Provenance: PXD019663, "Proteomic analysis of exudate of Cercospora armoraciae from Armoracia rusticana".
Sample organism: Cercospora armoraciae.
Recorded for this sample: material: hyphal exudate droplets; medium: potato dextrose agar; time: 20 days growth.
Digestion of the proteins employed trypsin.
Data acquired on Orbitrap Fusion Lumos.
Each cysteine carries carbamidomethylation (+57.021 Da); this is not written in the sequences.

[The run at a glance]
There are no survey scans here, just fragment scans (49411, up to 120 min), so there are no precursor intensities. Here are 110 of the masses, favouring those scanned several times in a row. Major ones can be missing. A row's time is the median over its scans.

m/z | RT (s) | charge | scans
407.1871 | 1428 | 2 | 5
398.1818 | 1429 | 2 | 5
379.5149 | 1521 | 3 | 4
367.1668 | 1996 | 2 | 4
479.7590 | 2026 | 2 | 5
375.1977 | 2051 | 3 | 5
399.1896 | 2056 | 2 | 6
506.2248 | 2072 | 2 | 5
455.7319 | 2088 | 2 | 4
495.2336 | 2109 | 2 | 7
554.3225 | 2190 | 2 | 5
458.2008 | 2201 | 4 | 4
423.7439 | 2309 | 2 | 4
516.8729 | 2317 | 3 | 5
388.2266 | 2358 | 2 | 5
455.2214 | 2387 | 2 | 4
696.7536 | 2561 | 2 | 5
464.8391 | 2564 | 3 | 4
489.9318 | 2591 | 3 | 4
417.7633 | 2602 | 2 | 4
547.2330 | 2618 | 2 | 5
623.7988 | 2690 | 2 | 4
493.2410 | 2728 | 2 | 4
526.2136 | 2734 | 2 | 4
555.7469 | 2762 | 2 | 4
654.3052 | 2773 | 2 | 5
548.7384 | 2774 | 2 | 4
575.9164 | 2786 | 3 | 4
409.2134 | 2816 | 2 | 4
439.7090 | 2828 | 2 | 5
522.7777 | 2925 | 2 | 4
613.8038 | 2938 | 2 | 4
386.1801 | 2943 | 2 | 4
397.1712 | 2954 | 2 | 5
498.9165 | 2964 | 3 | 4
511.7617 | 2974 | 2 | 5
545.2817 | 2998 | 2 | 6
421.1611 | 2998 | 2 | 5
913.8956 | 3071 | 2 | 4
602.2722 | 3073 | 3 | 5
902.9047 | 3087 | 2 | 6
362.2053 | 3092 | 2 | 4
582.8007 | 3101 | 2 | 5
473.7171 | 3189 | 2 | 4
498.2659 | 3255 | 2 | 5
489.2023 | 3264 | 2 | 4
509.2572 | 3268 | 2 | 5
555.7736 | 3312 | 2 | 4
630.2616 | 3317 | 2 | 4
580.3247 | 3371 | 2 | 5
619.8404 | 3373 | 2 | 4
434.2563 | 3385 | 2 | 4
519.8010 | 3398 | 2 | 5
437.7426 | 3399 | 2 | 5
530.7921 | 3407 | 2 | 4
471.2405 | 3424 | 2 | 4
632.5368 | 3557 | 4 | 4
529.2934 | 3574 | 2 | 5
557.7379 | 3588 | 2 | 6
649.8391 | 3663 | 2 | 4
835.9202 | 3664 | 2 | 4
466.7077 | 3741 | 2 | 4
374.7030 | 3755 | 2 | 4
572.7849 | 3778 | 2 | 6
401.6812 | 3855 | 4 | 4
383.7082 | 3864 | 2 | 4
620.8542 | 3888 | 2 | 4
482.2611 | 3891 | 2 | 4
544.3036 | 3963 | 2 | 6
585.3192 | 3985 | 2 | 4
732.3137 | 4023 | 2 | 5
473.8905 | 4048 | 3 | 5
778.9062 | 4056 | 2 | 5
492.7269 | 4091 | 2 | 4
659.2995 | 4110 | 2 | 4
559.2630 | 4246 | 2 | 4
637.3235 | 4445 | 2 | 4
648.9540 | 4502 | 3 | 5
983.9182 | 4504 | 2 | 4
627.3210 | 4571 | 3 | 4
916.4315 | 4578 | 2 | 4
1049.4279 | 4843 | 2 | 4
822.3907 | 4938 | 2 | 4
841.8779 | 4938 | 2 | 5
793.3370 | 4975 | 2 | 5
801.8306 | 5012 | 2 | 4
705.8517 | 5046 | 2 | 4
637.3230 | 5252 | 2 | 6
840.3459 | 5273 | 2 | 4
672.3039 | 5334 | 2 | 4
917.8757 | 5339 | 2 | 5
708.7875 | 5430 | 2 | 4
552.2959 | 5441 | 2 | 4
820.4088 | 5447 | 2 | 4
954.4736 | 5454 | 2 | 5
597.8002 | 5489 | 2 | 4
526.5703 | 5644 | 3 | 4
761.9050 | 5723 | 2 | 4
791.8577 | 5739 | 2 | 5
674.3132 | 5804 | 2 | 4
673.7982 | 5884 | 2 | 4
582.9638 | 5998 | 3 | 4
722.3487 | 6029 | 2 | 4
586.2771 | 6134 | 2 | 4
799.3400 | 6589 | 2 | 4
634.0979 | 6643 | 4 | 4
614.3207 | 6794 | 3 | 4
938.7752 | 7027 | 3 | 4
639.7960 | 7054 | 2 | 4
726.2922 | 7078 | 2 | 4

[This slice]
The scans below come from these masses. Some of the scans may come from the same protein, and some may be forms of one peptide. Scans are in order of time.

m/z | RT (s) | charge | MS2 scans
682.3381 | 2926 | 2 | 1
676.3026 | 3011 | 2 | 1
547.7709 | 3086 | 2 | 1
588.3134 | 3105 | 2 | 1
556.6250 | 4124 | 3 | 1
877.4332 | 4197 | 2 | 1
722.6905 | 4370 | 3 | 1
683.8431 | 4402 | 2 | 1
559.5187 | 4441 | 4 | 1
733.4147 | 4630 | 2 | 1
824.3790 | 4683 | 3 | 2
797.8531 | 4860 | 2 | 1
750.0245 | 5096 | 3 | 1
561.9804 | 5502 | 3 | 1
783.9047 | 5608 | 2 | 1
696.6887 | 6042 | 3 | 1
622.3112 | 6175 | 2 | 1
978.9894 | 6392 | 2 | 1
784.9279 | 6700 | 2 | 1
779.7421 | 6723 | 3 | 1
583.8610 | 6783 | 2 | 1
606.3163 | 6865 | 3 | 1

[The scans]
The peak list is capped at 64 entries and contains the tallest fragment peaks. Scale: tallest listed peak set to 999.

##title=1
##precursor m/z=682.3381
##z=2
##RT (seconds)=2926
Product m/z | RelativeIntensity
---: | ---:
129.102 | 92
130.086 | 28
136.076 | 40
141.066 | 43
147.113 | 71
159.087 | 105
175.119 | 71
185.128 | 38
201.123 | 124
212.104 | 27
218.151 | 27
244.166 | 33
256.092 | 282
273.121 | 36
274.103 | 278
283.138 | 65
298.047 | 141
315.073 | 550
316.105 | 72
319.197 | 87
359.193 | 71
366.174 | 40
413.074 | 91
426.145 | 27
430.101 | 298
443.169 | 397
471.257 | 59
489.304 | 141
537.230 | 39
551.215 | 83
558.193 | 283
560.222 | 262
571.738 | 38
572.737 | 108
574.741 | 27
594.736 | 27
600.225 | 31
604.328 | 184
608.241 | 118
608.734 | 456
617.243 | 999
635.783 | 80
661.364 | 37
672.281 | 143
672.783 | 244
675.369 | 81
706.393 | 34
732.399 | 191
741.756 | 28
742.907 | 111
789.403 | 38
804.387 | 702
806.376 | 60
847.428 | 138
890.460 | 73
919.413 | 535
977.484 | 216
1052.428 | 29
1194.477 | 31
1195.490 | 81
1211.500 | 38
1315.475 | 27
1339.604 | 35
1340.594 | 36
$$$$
Peak identities:
- 129.102: y1-H2O
- 130.086: y1-NH3
- 141.066: b2-H2O
- 147.113: y1
- 201.123: y2-NH3
- 218.151: y2
- 256.092: b3-H2O
- 274.103: b3
- 319.197: y3
- 489.304: y5
- 604.328: y6
- 672.281: b7-NH3
- 675.369: y7
- 789.403: y8
- 890.460: y9
- 977.484: y10
Call: ASDISTNAN[Deamidated]GLTAK, probability 99%

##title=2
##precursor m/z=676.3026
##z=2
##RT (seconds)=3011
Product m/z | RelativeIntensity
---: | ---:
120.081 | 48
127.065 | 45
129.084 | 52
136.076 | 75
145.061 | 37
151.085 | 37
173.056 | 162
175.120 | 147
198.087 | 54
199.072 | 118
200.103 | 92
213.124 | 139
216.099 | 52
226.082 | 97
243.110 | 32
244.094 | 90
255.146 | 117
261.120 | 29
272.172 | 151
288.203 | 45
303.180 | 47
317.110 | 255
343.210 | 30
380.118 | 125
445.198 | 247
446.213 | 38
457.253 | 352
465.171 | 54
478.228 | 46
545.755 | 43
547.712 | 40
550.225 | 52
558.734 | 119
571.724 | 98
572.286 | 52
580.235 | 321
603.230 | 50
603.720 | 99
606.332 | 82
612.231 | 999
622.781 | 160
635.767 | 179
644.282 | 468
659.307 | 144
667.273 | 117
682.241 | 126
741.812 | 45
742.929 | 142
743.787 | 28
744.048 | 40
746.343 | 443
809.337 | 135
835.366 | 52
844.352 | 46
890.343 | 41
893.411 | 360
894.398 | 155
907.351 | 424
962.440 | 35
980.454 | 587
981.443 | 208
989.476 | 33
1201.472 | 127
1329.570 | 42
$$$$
Peak identities:
- 120.081: Imm-F
- 145.061: a2
- 173.056: b2
- 175.120: y1
- 216.099: a3
- 226.082: b3-H2O
- 244.094: b3
- 255.146: y2-NH3
- 272.172: y2
- 317.110: SDN internal
- 343.210: y3
- 457.253: y4
- 545.755: y10-H2O²⁺
- 572.286: y5
- 659.307: y6
- 746.343: y7
- 893.411: y8
- 962.440: y9-H2O
- 980.454: y9
Call: N[Deamidated]GAQSFSSDNAPR, probability 90%

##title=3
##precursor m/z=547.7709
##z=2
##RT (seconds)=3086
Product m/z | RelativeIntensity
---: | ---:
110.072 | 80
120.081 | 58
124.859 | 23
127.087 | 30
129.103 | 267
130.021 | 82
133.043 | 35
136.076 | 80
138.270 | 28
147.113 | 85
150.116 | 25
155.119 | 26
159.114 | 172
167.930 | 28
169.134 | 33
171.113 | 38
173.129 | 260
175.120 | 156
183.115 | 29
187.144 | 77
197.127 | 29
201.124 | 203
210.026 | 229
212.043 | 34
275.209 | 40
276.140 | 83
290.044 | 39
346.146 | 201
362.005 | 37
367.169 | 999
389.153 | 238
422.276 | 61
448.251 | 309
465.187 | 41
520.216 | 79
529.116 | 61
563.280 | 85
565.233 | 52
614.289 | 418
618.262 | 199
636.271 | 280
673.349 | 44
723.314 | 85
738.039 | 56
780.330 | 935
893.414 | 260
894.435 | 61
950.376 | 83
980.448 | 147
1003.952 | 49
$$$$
Peak identities:
- 133.043: Imm-C(cam)
- 173.129: a2
- 175.120: y1
- 183.115: b2-H2O
- 201.124: b2
- 448.251: y4
- 563.280: y5
- 723.314: y6
- 780.330: y7
- 893.414: y8
- 980.448: y9
Call: LSIGCDATTR picked at isotope +1, probability 99%

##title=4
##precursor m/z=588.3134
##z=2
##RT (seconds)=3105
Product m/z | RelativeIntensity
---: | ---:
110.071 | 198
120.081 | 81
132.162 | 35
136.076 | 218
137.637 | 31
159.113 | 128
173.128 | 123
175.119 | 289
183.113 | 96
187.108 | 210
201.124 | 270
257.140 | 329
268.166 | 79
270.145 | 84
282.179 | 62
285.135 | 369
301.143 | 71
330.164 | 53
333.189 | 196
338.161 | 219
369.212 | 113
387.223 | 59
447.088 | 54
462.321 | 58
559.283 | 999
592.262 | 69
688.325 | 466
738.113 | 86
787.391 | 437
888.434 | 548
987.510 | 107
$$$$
Peak identities:
- 159.113: a2
- 173.128: VT-CO internal
- 175.119: y1
- 183.113: VT-H2O internal
- 187.108: b2
- 201.124: VT internal
- 268.166: b3-H2O
- 330.164: TVE internal
- 333.189: y3
- 369.212: b4-H2O
- 387.223: b4
- 559.283: y5
- 688.325: y6
- 787.391: y7
- 888.434: y8
- 987.510: y9
Call: VSVTVEPESAR picked at isotope +2, probability 99%

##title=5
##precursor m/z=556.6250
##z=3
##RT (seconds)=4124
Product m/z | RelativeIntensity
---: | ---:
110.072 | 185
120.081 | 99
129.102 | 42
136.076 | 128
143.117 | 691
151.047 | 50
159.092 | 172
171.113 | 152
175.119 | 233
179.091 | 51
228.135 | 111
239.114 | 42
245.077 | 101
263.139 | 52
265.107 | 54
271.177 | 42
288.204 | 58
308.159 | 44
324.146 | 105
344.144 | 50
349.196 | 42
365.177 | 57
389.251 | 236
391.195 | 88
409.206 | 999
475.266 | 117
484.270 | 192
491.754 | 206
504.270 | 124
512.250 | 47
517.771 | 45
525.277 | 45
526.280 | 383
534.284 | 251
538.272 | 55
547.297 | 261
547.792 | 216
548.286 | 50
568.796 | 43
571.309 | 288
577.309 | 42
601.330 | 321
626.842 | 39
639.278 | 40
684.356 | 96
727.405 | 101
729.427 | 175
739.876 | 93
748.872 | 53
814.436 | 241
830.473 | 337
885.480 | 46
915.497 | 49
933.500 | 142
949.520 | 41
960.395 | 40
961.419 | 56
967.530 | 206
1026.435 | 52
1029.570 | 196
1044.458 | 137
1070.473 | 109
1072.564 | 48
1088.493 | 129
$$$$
Peak identities:
- 110.072: Imm-H
- 143.117: a2
- 159.092: Imm-W
- 171.113: b2
- 175.119: y1
- 344.144: VED internal
- 389.251: y3
- 475.266: y8-H2O²⁺
- 484.270: y8²⁺
- 568.796: y9-NH3²⁺
- 577.309: y9²⁺
- 601.330: y5
- 626.842: y10²⁺
- 684.356: y11²⁺
- 729.427: y6
- 739.876: y12-H2O²⁺
- 748.872: y12²⁺
- 830.473: y7
- 949.520: y8-H2O
- 967.530: y8
Call: AVEDVWHTKPDLTR picked at isotope +1, probability 99%

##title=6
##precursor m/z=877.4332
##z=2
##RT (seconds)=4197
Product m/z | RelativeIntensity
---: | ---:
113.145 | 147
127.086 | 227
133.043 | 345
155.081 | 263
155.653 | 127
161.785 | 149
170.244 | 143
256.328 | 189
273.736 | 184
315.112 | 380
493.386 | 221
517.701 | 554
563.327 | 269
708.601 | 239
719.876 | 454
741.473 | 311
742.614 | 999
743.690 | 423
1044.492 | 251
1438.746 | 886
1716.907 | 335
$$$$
Peak identities:
- 127.086: a2
- 133.043: Imm-C(cam)
- 155.081: b2
- 315.112: b3
- 563.327: y5
- 719.876: y14²⁺
- 1438.746: y14
Call: GPCPGLNTAANHGFLAR picked at isotope +1, probability 60%; other, probability 40%

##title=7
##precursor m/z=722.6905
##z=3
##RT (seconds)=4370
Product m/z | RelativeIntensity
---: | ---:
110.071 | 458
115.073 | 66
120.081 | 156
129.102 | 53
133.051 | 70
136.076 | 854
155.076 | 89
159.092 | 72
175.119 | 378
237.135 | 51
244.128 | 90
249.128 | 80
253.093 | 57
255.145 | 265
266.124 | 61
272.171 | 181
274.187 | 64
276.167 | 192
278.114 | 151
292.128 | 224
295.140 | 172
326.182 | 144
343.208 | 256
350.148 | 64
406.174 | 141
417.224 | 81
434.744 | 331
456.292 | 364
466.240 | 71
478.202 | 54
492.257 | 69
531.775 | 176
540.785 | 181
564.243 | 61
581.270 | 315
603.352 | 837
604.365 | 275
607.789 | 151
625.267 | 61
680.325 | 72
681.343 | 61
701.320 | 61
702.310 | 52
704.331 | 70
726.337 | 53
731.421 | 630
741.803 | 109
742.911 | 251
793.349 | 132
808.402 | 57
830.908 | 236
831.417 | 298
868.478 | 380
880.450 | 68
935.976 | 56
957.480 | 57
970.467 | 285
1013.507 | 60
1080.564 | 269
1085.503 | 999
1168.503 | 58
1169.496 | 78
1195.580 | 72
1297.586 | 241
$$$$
Peak identities:
- 110.071: Imm-H
- 120.081: Imm-F
- 136.076: Imm-Y
- 175.119: y1
- 253.093: DH internal
- 255.145: y2-NH3
- 266.124: HQ internal
- 272.171: y2
- 278.114: b3
- 292.128: YQ internal
- 326.182: y3-NH3
- 343.208: y3
- 350.148: PDH internal
- 406.174: b4
- 434.744: y7²⁺
- 456.292: y4
- 466.240: PRPD internal
- 478.202: PDHQ internal
- 492.257: y8²⁺
- 531.775: y9-H2O²⁺
- 540.785: y9²⁺
- 581.270: PRPDD internal
- 603.352: y5
- 704.331: y12²⁺
- 731.421: y6
- 830.908: y14²⁺
- 831.417: y14²⁺ iso1
- 868.478: y7
- 880.450: y15²⁺
- 935.976: y16-NH3²⁺
- 970.467: b9
- 1080.564: y9
- 1085.503: b10
- 1195.580: y10
- 1297.586: b12
Call: GGYQVPRPDDPDHQFIAPR picked at isotope +1, probability 99%

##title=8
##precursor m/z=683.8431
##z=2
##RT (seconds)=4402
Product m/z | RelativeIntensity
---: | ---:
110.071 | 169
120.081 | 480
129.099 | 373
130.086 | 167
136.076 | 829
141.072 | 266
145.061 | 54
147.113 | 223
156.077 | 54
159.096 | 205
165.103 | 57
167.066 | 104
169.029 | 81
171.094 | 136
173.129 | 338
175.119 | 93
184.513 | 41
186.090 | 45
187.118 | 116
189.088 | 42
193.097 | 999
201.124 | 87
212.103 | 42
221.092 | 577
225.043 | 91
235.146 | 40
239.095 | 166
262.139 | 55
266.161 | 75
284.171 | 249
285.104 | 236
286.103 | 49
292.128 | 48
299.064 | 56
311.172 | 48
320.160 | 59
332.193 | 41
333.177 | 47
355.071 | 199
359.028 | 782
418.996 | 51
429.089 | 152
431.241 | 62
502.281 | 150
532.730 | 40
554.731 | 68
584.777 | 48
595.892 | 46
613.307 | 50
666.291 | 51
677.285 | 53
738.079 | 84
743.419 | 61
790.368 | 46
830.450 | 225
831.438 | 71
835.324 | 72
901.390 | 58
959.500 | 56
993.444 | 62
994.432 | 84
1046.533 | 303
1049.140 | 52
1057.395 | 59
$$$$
Peak identities:
- 110.071: Imm-H
- 120.081: Imm-F
- 130.086: y1-NH3
- 136.076: Imm-Y
- 147.113: y1
- 173.129: SL-CO internal
- 193.097: a2
- 201.124: SL internal
- 221.092: b2
- 266.161: y2-H2O
- 284.171: y2
- 320.160: b3
- 431.241: y3
- 502.281: y4
- 613.307: y5-NH3
- 743.419: y6
- 830.450: y7
- 959.500: y8
- 1046.533: y9
Call: GYVSESLQAFHK picked at isotope +1, probability 99%

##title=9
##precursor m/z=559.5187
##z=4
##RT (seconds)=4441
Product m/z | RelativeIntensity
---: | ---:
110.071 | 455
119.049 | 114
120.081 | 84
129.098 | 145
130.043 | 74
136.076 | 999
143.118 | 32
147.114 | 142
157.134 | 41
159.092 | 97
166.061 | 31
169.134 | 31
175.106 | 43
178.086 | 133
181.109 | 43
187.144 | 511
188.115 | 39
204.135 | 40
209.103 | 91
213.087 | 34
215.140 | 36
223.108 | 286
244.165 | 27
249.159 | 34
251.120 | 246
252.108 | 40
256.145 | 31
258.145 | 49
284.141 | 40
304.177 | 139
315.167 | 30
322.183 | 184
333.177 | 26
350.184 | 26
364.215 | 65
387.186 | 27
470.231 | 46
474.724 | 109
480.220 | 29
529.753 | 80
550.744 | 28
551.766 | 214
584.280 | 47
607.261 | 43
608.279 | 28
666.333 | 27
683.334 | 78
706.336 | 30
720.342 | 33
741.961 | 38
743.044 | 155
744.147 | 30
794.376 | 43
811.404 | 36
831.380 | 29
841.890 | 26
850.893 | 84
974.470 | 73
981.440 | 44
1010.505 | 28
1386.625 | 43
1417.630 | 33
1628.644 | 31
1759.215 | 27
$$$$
Peak identities:
- 110.071: Imm-H
- 136.076: Imm-Y
- 147.114: y1
- 181.109: HA-CO internal
- 204.135: y2
- 209.103: HA internal
- 213.087: PD internal
- 223.108: a2
- 252.108: NH internal
- 315.167: y3-H2O
- 333.177: y3
- 470.231: y4
- 480.220: VNHE internal
- 584.280: y5
- 666.333: y6-NH3
- 720.342: y13-H2O²⁺
- 794.376: y7-NH3
- 811.404: y7
- 974.470: y8
- 1386.625: y12
Call: YSYLIHAPDAEYQVNHEGK picked at isotope +1, probability 99%

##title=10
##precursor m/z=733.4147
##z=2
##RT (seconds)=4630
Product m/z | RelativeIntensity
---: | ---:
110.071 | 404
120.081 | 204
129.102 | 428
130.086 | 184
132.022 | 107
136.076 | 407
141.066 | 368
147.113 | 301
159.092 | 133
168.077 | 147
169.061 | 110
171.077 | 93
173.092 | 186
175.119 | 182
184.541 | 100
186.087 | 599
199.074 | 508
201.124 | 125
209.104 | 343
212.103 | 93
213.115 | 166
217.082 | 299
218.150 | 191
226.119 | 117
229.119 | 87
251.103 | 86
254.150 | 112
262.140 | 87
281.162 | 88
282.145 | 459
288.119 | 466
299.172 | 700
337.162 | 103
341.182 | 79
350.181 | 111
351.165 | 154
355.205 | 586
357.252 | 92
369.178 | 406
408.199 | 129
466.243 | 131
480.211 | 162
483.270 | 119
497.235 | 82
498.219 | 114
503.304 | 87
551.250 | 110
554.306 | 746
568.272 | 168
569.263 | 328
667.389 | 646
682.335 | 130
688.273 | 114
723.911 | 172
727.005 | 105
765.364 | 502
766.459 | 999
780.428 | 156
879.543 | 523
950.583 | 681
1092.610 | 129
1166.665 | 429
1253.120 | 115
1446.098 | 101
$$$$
Peak identities:
- 110.071: Imm-H
- 129.102: y1-H2O
- 130.086: y1-NH3
- 147.113: y1
- 168.077: b2-H2O
- 169.061: b2-NH3
- 186.087: b2
- 199.074: SE-H2O internal
- 201.124: y2-NH3
- 209.104: HA internal
- 217.082: SE internal
- 218.150: y2
- 281.162: b3-H2O
- 282.145: b3-NH3
- 288.119: SEA internal
- 299.172: b3
- 337.162: AQH internal
- 369.178: b4-NH3
- 408.199: AQHA internal
- 466.243: y4-NH3
- 483.270: y4
- 497.235: b5-H2O
- 498.219: b5-NH3
- 554.306: y5
- 568.272: b6-H2O
- 569.263: b6-NH3
- 667.389: y6
- 682.335: b7-NH3
- 723.911: precursor-H2O²⁺
- 766.459: y7
- 780.428: b8-H2O
- 879.543: y8
- 950.583: y9
- 1092.610: b11-H2O
- 1166.665: y11
Call: QGLSEAIVLAQHAK picked at isotope +1, probability 99%

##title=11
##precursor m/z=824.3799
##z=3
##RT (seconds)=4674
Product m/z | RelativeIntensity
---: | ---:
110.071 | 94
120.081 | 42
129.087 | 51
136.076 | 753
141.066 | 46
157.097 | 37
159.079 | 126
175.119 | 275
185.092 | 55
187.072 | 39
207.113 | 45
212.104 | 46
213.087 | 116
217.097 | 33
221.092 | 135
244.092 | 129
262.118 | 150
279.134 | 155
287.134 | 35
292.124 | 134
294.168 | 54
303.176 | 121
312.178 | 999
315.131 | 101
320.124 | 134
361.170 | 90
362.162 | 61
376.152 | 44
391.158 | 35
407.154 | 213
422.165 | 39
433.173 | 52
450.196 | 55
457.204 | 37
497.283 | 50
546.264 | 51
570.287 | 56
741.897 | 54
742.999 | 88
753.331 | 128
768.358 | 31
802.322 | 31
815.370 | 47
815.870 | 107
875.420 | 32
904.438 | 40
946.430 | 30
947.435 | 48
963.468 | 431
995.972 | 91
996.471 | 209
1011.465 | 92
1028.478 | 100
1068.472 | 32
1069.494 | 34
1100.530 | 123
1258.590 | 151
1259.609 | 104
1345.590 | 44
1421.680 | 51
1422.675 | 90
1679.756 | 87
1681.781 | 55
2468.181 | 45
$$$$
Peak identities:
- 110.071: Imm-H
- 136.076: Imm-Y
- 157.097: PS-CO internal
- 159.079: a2
- 175.119: y1
- 185.092: PS internal
- 187.072: b2
- 221.092: YG internal
- 294.168: y2-H2O
- 312.178: y2
- 407.154: b4
- 457.204: PSGTN internal
- 570.287: PSGTNL internal
- 753.331: y5
- 875.420: y14²⁺
- 946.430: y7-NH3
- 947.435: y16²⁺
- 963.468: y7
- 995.972: y17²⁺
- 996.471: y17²⁺ iso1
- 1100.530: y8
- 1258.590: y10
Call: DAYGAPSGTNLYGTHPIYYDHR picked at isotope +3, probability 95%

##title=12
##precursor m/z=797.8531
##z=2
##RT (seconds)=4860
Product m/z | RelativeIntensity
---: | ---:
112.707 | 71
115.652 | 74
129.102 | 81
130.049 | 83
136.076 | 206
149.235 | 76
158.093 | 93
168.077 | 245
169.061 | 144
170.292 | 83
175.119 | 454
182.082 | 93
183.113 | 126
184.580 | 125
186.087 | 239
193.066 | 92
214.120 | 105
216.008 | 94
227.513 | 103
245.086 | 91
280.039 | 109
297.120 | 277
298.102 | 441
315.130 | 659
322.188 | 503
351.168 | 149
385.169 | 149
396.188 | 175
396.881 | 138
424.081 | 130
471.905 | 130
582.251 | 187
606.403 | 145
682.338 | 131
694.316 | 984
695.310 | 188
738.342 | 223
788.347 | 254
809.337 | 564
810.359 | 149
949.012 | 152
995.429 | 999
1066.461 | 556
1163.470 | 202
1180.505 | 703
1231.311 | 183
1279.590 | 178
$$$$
Peak identities:
- 158.093: a2
- 168.077: b2-H2O
- 169.061: b2-NH3
- 175.119: y1
- 186.087: b2
- 214.120: VN internal
- 297.120: b3-H2O
- 298.102: b3-NH3
- 315.130: b3
- 322.188: y2
- 396.188: b4-H2O
- 582.251: b6-NH3
- 694.316: y5
- 788.347: precursor-H2O²⁺
- 809.337: y6
- 995.429: y7
- 1066.461: y8
- 1163.470: y9-NH3
- 1180.505: y9
Call: QGEVNAWDNEEFR picked at isotope +1, probability 99%

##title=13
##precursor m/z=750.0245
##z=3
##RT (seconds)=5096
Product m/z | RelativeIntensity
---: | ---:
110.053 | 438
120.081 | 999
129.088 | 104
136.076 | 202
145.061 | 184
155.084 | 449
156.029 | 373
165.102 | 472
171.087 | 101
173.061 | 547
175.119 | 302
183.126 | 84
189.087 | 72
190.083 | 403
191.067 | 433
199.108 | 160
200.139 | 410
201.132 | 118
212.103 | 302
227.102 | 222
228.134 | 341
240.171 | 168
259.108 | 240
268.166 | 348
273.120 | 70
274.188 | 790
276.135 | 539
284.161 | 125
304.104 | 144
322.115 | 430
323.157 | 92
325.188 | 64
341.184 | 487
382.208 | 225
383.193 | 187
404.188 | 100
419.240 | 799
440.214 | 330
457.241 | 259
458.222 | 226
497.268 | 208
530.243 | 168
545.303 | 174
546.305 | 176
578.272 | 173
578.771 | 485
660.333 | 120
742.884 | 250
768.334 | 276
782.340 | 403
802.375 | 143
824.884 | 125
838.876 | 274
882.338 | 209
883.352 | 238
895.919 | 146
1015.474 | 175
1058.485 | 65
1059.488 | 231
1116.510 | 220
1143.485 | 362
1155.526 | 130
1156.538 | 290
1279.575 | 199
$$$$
Peak identities:
- 120.081: Imm-F
- 136.076: Imm-Y
- 175.119: y1
- 189.087: b2
- 284.161: b3-H2O
- 419.240: y3
- 530.243: y9²⁺
- 802.375: y14²⁺
- 1059.488: y9
- 1116.510: y10
- 1279.575: y11
Call: TSLPENPNLYGTGEHTDPFR picked at isotope +3, probability 90%

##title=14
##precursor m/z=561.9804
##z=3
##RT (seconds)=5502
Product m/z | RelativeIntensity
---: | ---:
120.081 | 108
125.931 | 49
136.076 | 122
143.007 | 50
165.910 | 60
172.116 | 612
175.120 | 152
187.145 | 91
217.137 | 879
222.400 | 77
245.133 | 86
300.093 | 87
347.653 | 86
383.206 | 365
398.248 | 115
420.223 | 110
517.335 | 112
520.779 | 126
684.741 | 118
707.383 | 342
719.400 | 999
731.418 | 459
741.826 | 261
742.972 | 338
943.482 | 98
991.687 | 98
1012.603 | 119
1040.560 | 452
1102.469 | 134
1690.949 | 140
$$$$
Peak identities:
- 120.081: Imm-F
- 175.120: y1
- 217.137: a2
- 245.133: b2
- 383.206: y3-NH3
- 398.248: GAIR internal
- 520.779: y9²⁺
- 719.400: y13²⁺
- 731.418: y6
- 943.482: y8
- 1040.560: y9
Call: MIGAIRPPDAFIPQR picked at isotope +2, probability 90%

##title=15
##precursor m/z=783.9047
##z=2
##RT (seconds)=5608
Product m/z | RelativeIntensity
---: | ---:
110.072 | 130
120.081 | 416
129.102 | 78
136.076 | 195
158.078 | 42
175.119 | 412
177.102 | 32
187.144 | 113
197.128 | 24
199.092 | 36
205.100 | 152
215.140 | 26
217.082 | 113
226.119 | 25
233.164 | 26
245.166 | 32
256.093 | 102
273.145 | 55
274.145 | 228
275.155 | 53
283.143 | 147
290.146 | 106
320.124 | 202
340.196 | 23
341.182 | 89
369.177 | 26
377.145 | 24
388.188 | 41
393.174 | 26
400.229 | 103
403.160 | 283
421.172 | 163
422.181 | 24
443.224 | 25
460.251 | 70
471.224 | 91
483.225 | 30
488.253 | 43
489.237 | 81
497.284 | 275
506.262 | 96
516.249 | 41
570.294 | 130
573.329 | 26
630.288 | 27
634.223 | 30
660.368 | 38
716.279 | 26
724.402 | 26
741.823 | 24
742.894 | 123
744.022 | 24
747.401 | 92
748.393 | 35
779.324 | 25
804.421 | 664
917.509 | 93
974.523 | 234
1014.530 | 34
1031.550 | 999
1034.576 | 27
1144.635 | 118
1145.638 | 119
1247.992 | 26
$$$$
Peak identities:
- 120.081: Imm-F
- 175.119: y1
- 177.102: a2
- 187.144: TI-CO internal
- 197.128: TI-H2O internal
- 205.100: b2
- 215.140: TI internal
- 217.082: DT internal
- 290.146: y2
- 320.124: b3
- 393.174: a4
- 403.160: b4-H2O
- 421.172: b4
- 443.224: y4-NH3
- 460.251: y4
- 516.249: b5-H2O
- 573.329: y5
- 630.288: b7-H2O
- 660.368: y6
- 747.401: y7
- 804.421: y8
- 917.509: y9
- 974.523: y10
- 1014.530: y11-NH3
- 1031.550: y11
- 1144.635: y12
- 1145.638: y12 iso1
Call: FGDTIGGIGSSIAVDR picked at isotope +2, probability 99%

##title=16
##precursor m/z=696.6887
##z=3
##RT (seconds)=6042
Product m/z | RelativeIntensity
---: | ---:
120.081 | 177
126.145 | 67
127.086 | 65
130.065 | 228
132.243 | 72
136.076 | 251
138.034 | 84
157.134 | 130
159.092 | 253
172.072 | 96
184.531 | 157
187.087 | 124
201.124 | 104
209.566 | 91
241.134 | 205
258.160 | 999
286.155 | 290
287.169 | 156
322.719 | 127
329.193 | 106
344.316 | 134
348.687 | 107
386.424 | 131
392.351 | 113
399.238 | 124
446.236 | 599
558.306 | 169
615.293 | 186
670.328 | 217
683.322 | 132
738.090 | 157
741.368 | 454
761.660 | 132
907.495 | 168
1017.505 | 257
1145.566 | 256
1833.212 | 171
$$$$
Peak identities:
- 136.076: Imm-Y
- 159.092: Imm-W
- 201.124: SI internal
- 258.160: a2
- 286.155: b2
- 399.238: b3
- 446.236: y4
- 670.328: y6
- 741.368: y7
- 1017.505: y9
- 1145.566: y10
Call: WVLAADSSIQYLASHPSSR, probability 90%

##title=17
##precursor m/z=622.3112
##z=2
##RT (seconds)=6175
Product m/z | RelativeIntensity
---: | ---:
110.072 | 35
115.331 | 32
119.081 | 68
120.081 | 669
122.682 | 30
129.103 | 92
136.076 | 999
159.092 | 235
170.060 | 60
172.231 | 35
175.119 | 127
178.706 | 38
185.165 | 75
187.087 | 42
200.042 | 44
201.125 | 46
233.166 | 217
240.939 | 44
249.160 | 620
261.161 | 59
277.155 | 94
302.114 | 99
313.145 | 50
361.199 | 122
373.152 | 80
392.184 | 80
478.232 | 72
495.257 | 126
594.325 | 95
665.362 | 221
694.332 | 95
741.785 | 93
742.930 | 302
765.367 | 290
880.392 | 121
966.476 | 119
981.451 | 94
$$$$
Peak identities:
- 120.081: Imm-F
- 129.103: y1-H2O
- 136.076: Imm-Y
- 159.092: Imm-W
- 249.160: a2
- 277.155: b2
- 302.114: DW internal
- 373.152: DWA internal
- 392.184: b3
- 478.232: y4-NH3
- 495.257: y4
- 594.325: y5
- 665.362: y6
- 966.476: y8
Call: YLDWAVNSFK picked at isotope +1, probability 99%

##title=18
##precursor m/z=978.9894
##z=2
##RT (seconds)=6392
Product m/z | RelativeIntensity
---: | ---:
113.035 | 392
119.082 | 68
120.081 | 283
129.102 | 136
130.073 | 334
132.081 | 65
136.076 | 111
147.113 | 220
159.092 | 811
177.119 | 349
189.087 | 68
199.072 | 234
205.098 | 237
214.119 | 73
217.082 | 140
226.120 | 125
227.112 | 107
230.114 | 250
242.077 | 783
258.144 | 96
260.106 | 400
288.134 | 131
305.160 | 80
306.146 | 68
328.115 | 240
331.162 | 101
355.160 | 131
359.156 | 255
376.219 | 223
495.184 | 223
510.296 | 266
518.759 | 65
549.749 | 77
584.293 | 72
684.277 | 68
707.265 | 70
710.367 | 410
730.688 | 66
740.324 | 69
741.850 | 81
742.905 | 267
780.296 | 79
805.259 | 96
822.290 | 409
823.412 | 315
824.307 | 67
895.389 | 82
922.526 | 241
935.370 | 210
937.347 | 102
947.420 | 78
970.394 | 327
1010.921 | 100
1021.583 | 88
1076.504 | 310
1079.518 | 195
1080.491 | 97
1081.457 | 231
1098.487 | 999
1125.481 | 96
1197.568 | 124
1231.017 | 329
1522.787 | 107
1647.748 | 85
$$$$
Peak identities:
- 120.081: Imm-F
- 129.102: y1-H2O
- 136.076: Imm-Y
- 147.113: y1
- 205.098: b2
- 288.134: b3-H2O
- 306.146: b3
- 510.296: y4
- 710.367: y6
- 922.526: y8
- 935.370: b10
- 1021.583: y9
- 1522.787: y15
Call: GFTQGGSNADVVIAESYLK picked at isotope +1, probability 90%

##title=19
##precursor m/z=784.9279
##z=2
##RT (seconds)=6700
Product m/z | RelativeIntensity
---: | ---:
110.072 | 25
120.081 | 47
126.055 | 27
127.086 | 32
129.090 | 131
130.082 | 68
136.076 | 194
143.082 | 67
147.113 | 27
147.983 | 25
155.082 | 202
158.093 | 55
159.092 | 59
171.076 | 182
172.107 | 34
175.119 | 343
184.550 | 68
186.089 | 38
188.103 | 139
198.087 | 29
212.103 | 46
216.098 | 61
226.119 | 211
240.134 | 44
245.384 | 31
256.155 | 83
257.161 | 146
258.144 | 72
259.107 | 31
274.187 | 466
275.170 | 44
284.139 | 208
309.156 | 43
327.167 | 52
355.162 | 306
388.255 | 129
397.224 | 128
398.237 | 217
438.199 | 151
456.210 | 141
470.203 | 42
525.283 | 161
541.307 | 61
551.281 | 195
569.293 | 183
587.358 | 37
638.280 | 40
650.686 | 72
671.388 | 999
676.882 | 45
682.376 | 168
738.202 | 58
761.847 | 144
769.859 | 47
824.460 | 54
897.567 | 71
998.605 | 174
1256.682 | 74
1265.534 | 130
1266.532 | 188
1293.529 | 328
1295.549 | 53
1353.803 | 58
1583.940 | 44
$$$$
Peak identities:
- 147.113: y1
- 159.092: Imm-W
- 188.103: a2
- 198.087: b2-H2O
- 216.098: b2
- 226.119: PGA internal
- 257.161: y2-H2O
- 258.144: y2-NH3
- 275.170: y2
- 327.167: TPGA internal
- 355.162: PGAE internal
- 388.255: y3
- 397.224: IPW internal
- 456.210: PGAET internal
- 525.283: PWLQ internal
- 569.293: PGAETI internal
- 671.388: y5
- 676.882: y12²⁺
- 998.605: y8
Call: NTPGAETIIPWLQK picked at isotope +1, probability 99%

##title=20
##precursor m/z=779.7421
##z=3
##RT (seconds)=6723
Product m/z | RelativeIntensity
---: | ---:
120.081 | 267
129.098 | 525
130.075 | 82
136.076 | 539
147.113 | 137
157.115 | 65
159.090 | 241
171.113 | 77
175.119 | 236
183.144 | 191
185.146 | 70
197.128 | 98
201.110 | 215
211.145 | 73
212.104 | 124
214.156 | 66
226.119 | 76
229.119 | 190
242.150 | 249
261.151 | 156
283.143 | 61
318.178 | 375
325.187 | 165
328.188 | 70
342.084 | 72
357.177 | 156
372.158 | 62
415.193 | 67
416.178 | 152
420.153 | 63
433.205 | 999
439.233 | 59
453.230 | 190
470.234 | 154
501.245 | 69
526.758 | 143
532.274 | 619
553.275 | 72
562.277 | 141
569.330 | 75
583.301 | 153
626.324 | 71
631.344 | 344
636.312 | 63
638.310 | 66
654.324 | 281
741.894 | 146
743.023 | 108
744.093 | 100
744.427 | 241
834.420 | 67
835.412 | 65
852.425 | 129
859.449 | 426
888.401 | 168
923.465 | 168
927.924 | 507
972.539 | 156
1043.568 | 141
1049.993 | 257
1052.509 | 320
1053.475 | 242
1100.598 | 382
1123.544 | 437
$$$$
Peak identities:
- 120.081: Imm-F
- 136.076: Imm-Y
- 147.113: y1
- 171.113: IG internal
- 229.119: LD internal
- 242.150: AIG internal
- 283.143: b5-H2O²⁺
- 318.178: y3
- 328.188: DIV internal
- 357.177: SAPT internal
- 415.193: y4-H2O
- 416.178: y4-NH3
- 433.205: y4
- 439.233: b3
- 453.230: b9-H2O²⁺
- 526.758: b10²⁺
- 532.274: y5
- 553.275: b11-H2O²⁺
- 562.277: b11²⁺
- 631.344: y6
- 636.312: b6-H2O
- 654.324: b6
- 744.427: y7
- 834.420: b8-H2O
- 852.425: b8
- 859.449: y8
- 923.465: b9
- 972.539: y9
- 1043.568: y10
- 1052.509: b10
- 1100.598: y11
- 1123.544: b11
Call: KYFGSAPTAEAIGALDIVVN[Deamidated]GNK picked at isotope +1, probability 85%; other, probability 15%

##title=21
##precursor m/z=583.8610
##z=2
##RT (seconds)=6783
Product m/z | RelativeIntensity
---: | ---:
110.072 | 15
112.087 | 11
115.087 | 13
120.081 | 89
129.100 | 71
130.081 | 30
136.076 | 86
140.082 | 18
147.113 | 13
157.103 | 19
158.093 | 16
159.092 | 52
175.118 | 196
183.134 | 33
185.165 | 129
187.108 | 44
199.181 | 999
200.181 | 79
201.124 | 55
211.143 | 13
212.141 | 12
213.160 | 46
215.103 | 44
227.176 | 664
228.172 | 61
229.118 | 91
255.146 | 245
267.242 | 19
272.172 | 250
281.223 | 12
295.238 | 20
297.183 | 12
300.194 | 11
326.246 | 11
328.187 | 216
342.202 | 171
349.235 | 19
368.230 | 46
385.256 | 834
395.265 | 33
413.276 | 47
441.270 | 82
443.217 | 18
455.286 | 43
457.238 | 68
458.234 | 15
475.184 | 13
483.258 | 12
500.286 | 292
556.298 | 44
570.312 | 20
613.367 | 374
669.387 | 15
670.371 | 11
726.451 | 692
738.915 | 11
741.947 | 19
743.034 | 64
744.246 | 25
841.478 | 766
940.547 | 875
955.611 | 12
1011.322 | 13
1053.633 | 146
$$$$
Peak identities:
- 112.087: Imm-R-NH3
- 158.093: y1-NH3
- 175.118: y1
- 185.165: LV-CO internal
- 187.108: VD-CO internal
- 199.181: a2
- 201.124: DL-CO internal
- 211.143: LP internal
- 213.160: LV internal
- 215.103: VD internal
- 227.176: b2
- 229.118: DL internal
- 255.146: y2-NH3
- 272.172: y2
- 326.246: b3
- 328.187: LVD internal
- 342.202: DLI internal
- 368.230: y3-NH3
- 385.256: y3
- 413.276: a4
- 441.270: b4
- 455.286: LIDL internal
- 483.258: y4-NH3
- 500.286: y4
- 613.367: y5
- 726.451: y6
- 841.478: y7
- 940.547: y8
- 1053.633: y9
Call: ILVDLIDLPR, probability 99%

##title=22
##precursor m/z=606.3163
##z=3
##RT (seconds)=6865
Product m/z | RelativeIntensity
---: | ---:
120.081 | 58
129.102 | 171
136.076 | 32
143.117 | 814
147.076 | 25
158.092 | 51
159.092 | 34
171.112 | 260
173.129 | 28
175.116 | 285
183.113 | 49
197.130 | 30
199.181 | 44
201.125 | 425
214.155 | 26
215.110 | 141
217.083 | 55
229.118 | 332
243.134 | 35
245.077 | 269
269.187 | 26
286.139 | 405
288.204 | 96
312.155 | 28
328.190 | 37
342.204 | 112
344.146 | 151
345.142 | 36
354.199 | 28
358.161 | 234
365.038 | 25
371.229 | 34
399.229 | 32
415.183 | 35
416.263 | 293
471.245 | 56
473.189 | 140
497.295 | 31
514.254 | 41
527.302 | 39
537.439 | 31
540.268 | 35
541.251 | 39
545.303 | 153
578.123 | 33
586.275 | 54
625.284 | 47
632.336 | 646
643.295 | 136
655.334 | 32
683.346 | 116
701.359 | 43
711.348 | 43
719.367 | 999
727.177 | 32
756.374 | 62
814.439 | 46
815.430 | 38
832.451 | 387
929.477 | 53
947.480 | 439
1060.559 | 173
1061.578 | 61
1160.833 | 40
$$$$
Peak identities:
- 143.117: a2
- 158.092: y1-NH3
- 171.112: b2
- 173.129: LS-CO internal
- 175.116: y1
- 183.113: LS-H2O internal
- 201.125: LS internal
- 217.083: SE internal
- 229.118: ID internal
- 243.134: EL internal
- 245.077: DE internal
- 286.139: b3
- 288.204: y2
- 342.204: IDL internal
- 344.146: DLD internal
- 345.142: SEQ internal
- 358.161: LDE internal
- 371.229: a4
- 399.229: b4
- 416.263: y3
- 471.245: LDEL internal
- 473.189: DLDE internal
- 514.254: b5
- 527.302: y4-H2O
- 545.303: y4
- 625.284: b6-H2O
- 632.336: y5
- 643.295: b6
- 701.359: y6-H2O
- 719.367: y6
- 756.374: b7
- 814.439: y7-H2O
- 815.430: y7-NH3
- 832.451: y7
- 929.477: y8-H2O
- 947.480: y8
- 1060.559: y9
Call: GIDLDELLDLSSEQLR picked at isotope +1, probability 99%

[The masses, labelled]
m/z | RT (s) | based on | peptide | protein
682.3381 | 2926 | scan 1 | ASDISTNAN[Deamidated]GLTAK | Putative alpha/beta-glucosidase agdC (A0A2G5I0W0)
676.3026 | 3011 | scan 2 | N[Deamidated]GAQSFSSDNAPR | Phytase-like domain-containing protein (A0A9P3CM84)
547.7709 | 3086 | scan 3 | LSIGCDATTR picked at isotope +1 | Heme haloperoxidase family profile domain-containing protein (A0A9P3FMW5)
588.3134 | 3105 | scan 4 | VSVTVEPESAR picked at isotope +2 | Arabinogalactan endo-beta-1,4-galactanase (A0A9P3FCF2)
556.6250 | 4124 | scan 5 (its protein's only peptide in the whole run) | AVEDVWHTKPDLTR picked at isotope +1 | Peptidase M20 dimerisation domain-containing protein (A0A9P3FG15) (rests on one peptide)
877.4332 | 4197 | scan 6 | GPCPGLNTAANHGFLAR picked at isotope +1 (uncertain) | Heme haloperoxidase family profile domain-containing protein (A0A9P3FMW5), if the peptide is right
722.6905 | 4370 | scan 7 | GGYQVPRPDDPDHQFIAPR picked at isotope +1 | Heme haloperoxidase family profile domain-containing protein (A0A9P3FMW5)
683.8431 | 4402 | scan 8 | GYVSESLQAFHK picked at isotope +1 | Arabinogalactan endo-beta-1,4-galactanase (A0A9P3FCF2)
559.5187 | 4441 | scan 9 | YSYLIHAPDAEYQVNHEGK picked at isotope +1 | alpha-1,2-Mannosidase (A0A9P3FDH0)
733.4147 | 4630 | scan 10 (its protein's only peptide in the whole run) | QGLSEAIVLAQHAK picked at isotope +1 | Putative peptidase domain-containing protein (A0A9P3CA52) (rests on one peptide)
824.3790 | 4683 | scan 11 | DAYGAPSGTNLYGTHPIYYDHR picked at isotope +3 | Putative alpha/beta-glucosidase agdC (A0A2G5I0W0)
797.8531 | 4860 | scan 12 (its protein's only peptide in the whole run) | QGEVNAWDNEEFR picked at isotope +1 | Isochorismatase-like domain-containing protein (A0A9P3CF78) (rests on one peptide)
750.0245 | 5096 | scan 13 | TSLPENPNLYGTGEHTDPFR picked at isotope +3 | Putative alpha/beta-glucosidase agdC (A0A2G5I0W0)
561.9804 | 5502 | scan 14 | MIGAIRPPDAFIPQR picked at isotope +2 | Phytase-like domain-containing protein (A0A9P3CM84)
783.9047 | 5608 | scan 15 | FGDTIGGIGSSIAVDR picked at isotope +2 | Phytase-like domain-containing protein (A0A9P3CM84)
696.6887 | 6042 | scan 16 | WVLAADSSIQYLASHPSSR | alpha-1,2-Mannosidase (A0A9P3FDH0)
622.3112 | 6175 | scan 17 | YLDWAVNSFK picked at isotope +1 | 5-methyltetrahydropteroyltriglutamate--homocysteine S-methyltransferase (A0A9P3FE62)
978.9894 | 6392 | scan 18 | GFTQGGSNADVVIAESYLK picked at isotope +1 | Glycoside hydrolase family 92 protein (A0A9P3FJ33)
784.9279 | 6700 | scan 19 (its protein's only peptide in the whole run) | NTPGAETIIPWLQK picked at isotope +1 | Isochorismatase-like domain-containing protein (A0A9P3CF78) (rests on one peptide)
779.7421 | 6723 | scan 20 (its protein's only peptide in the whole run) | KYFGSAPTAEAIGALDIVVN[Deamidated]GNK picked at isotope +1 | Putative peptidase domain-containing protein (A0A9P3CA52) (rests on one peptide)
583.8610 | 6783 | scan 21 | ILVDLIDLPR | Glycoside hydrolase family 92 protein (A0A9P3FJ33)
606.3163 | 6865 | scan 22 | GIDLDELLDLSSEQLR picked at isotope +1 | 40S ribosomal protein S15 (A0A9P3CCS1)

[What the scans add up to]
- Scans 1, 11 and 13: 3 peptides of Putative alpha/beta-glucosidase agdC (CB0940_05486, A0A2G5I0W0, Cercospora beticola). These scans cover residues 94-107, 212-231 and 245-266 of its 1060 residues.
- Scans 2, 14 and 15: 3 peptides of Phytase-like domain-containing protein (CKM354_000434000, A0A9P3CM84, Cercospora kikuchii). These scans cover residues 66-81 and 232-259 of its 529 residues.
- Scans 3 and 7: 2 peptides of Heme haloperoxidase family profile domain-containing protein (CKM354_001292900, A0A9P3FMW5, Cercospora kikuchii). These scans cover residues 81-99 and 165-174 of its 407 residues. Scan 6 may belong here too.
- Scans 4 and 8: 2 peptides of Arabinogalactan endo-beta-1,4-galactanase (CKM354_000541700, A0A9P3FCF2, Cercospora kikuchii). These scans cover residues 144-155 and 180-190 of its 387 residues.
- Scans 9 and 16: 2 peptides of alpha-1,2-Mannosidase (CKM354_000196600, A0A9P3FDH0, Cercospora kikuchii). These scans cover residues 289-307 and 474-492 of its 511 residues.
- Scans 10 and 20: 2 peptides of Putative peptidase domain-containing protein (CKM354_000247400, A0A9P3CA52, Cercospora kikuchii). These scans cover residues 61-74 and 89-111 of its 313 residues.
- Scans 12 and 19: 2 peptides of Isochorismatase-like domain-containing protein (CKM354_000269300, A0A9P3CF78, Cercospora kikuchii). These scans cover residues 109-121 and 202-215 of its 249 residues.
- Scans 18 and 21: 2 peptides of Glycoside hydrolase family 92 protein (CKM354_000739400, A0A9P3FJ33, Cercospora kikuchii). These scans cover residues 175-184 and 417-435 of its 807 residues.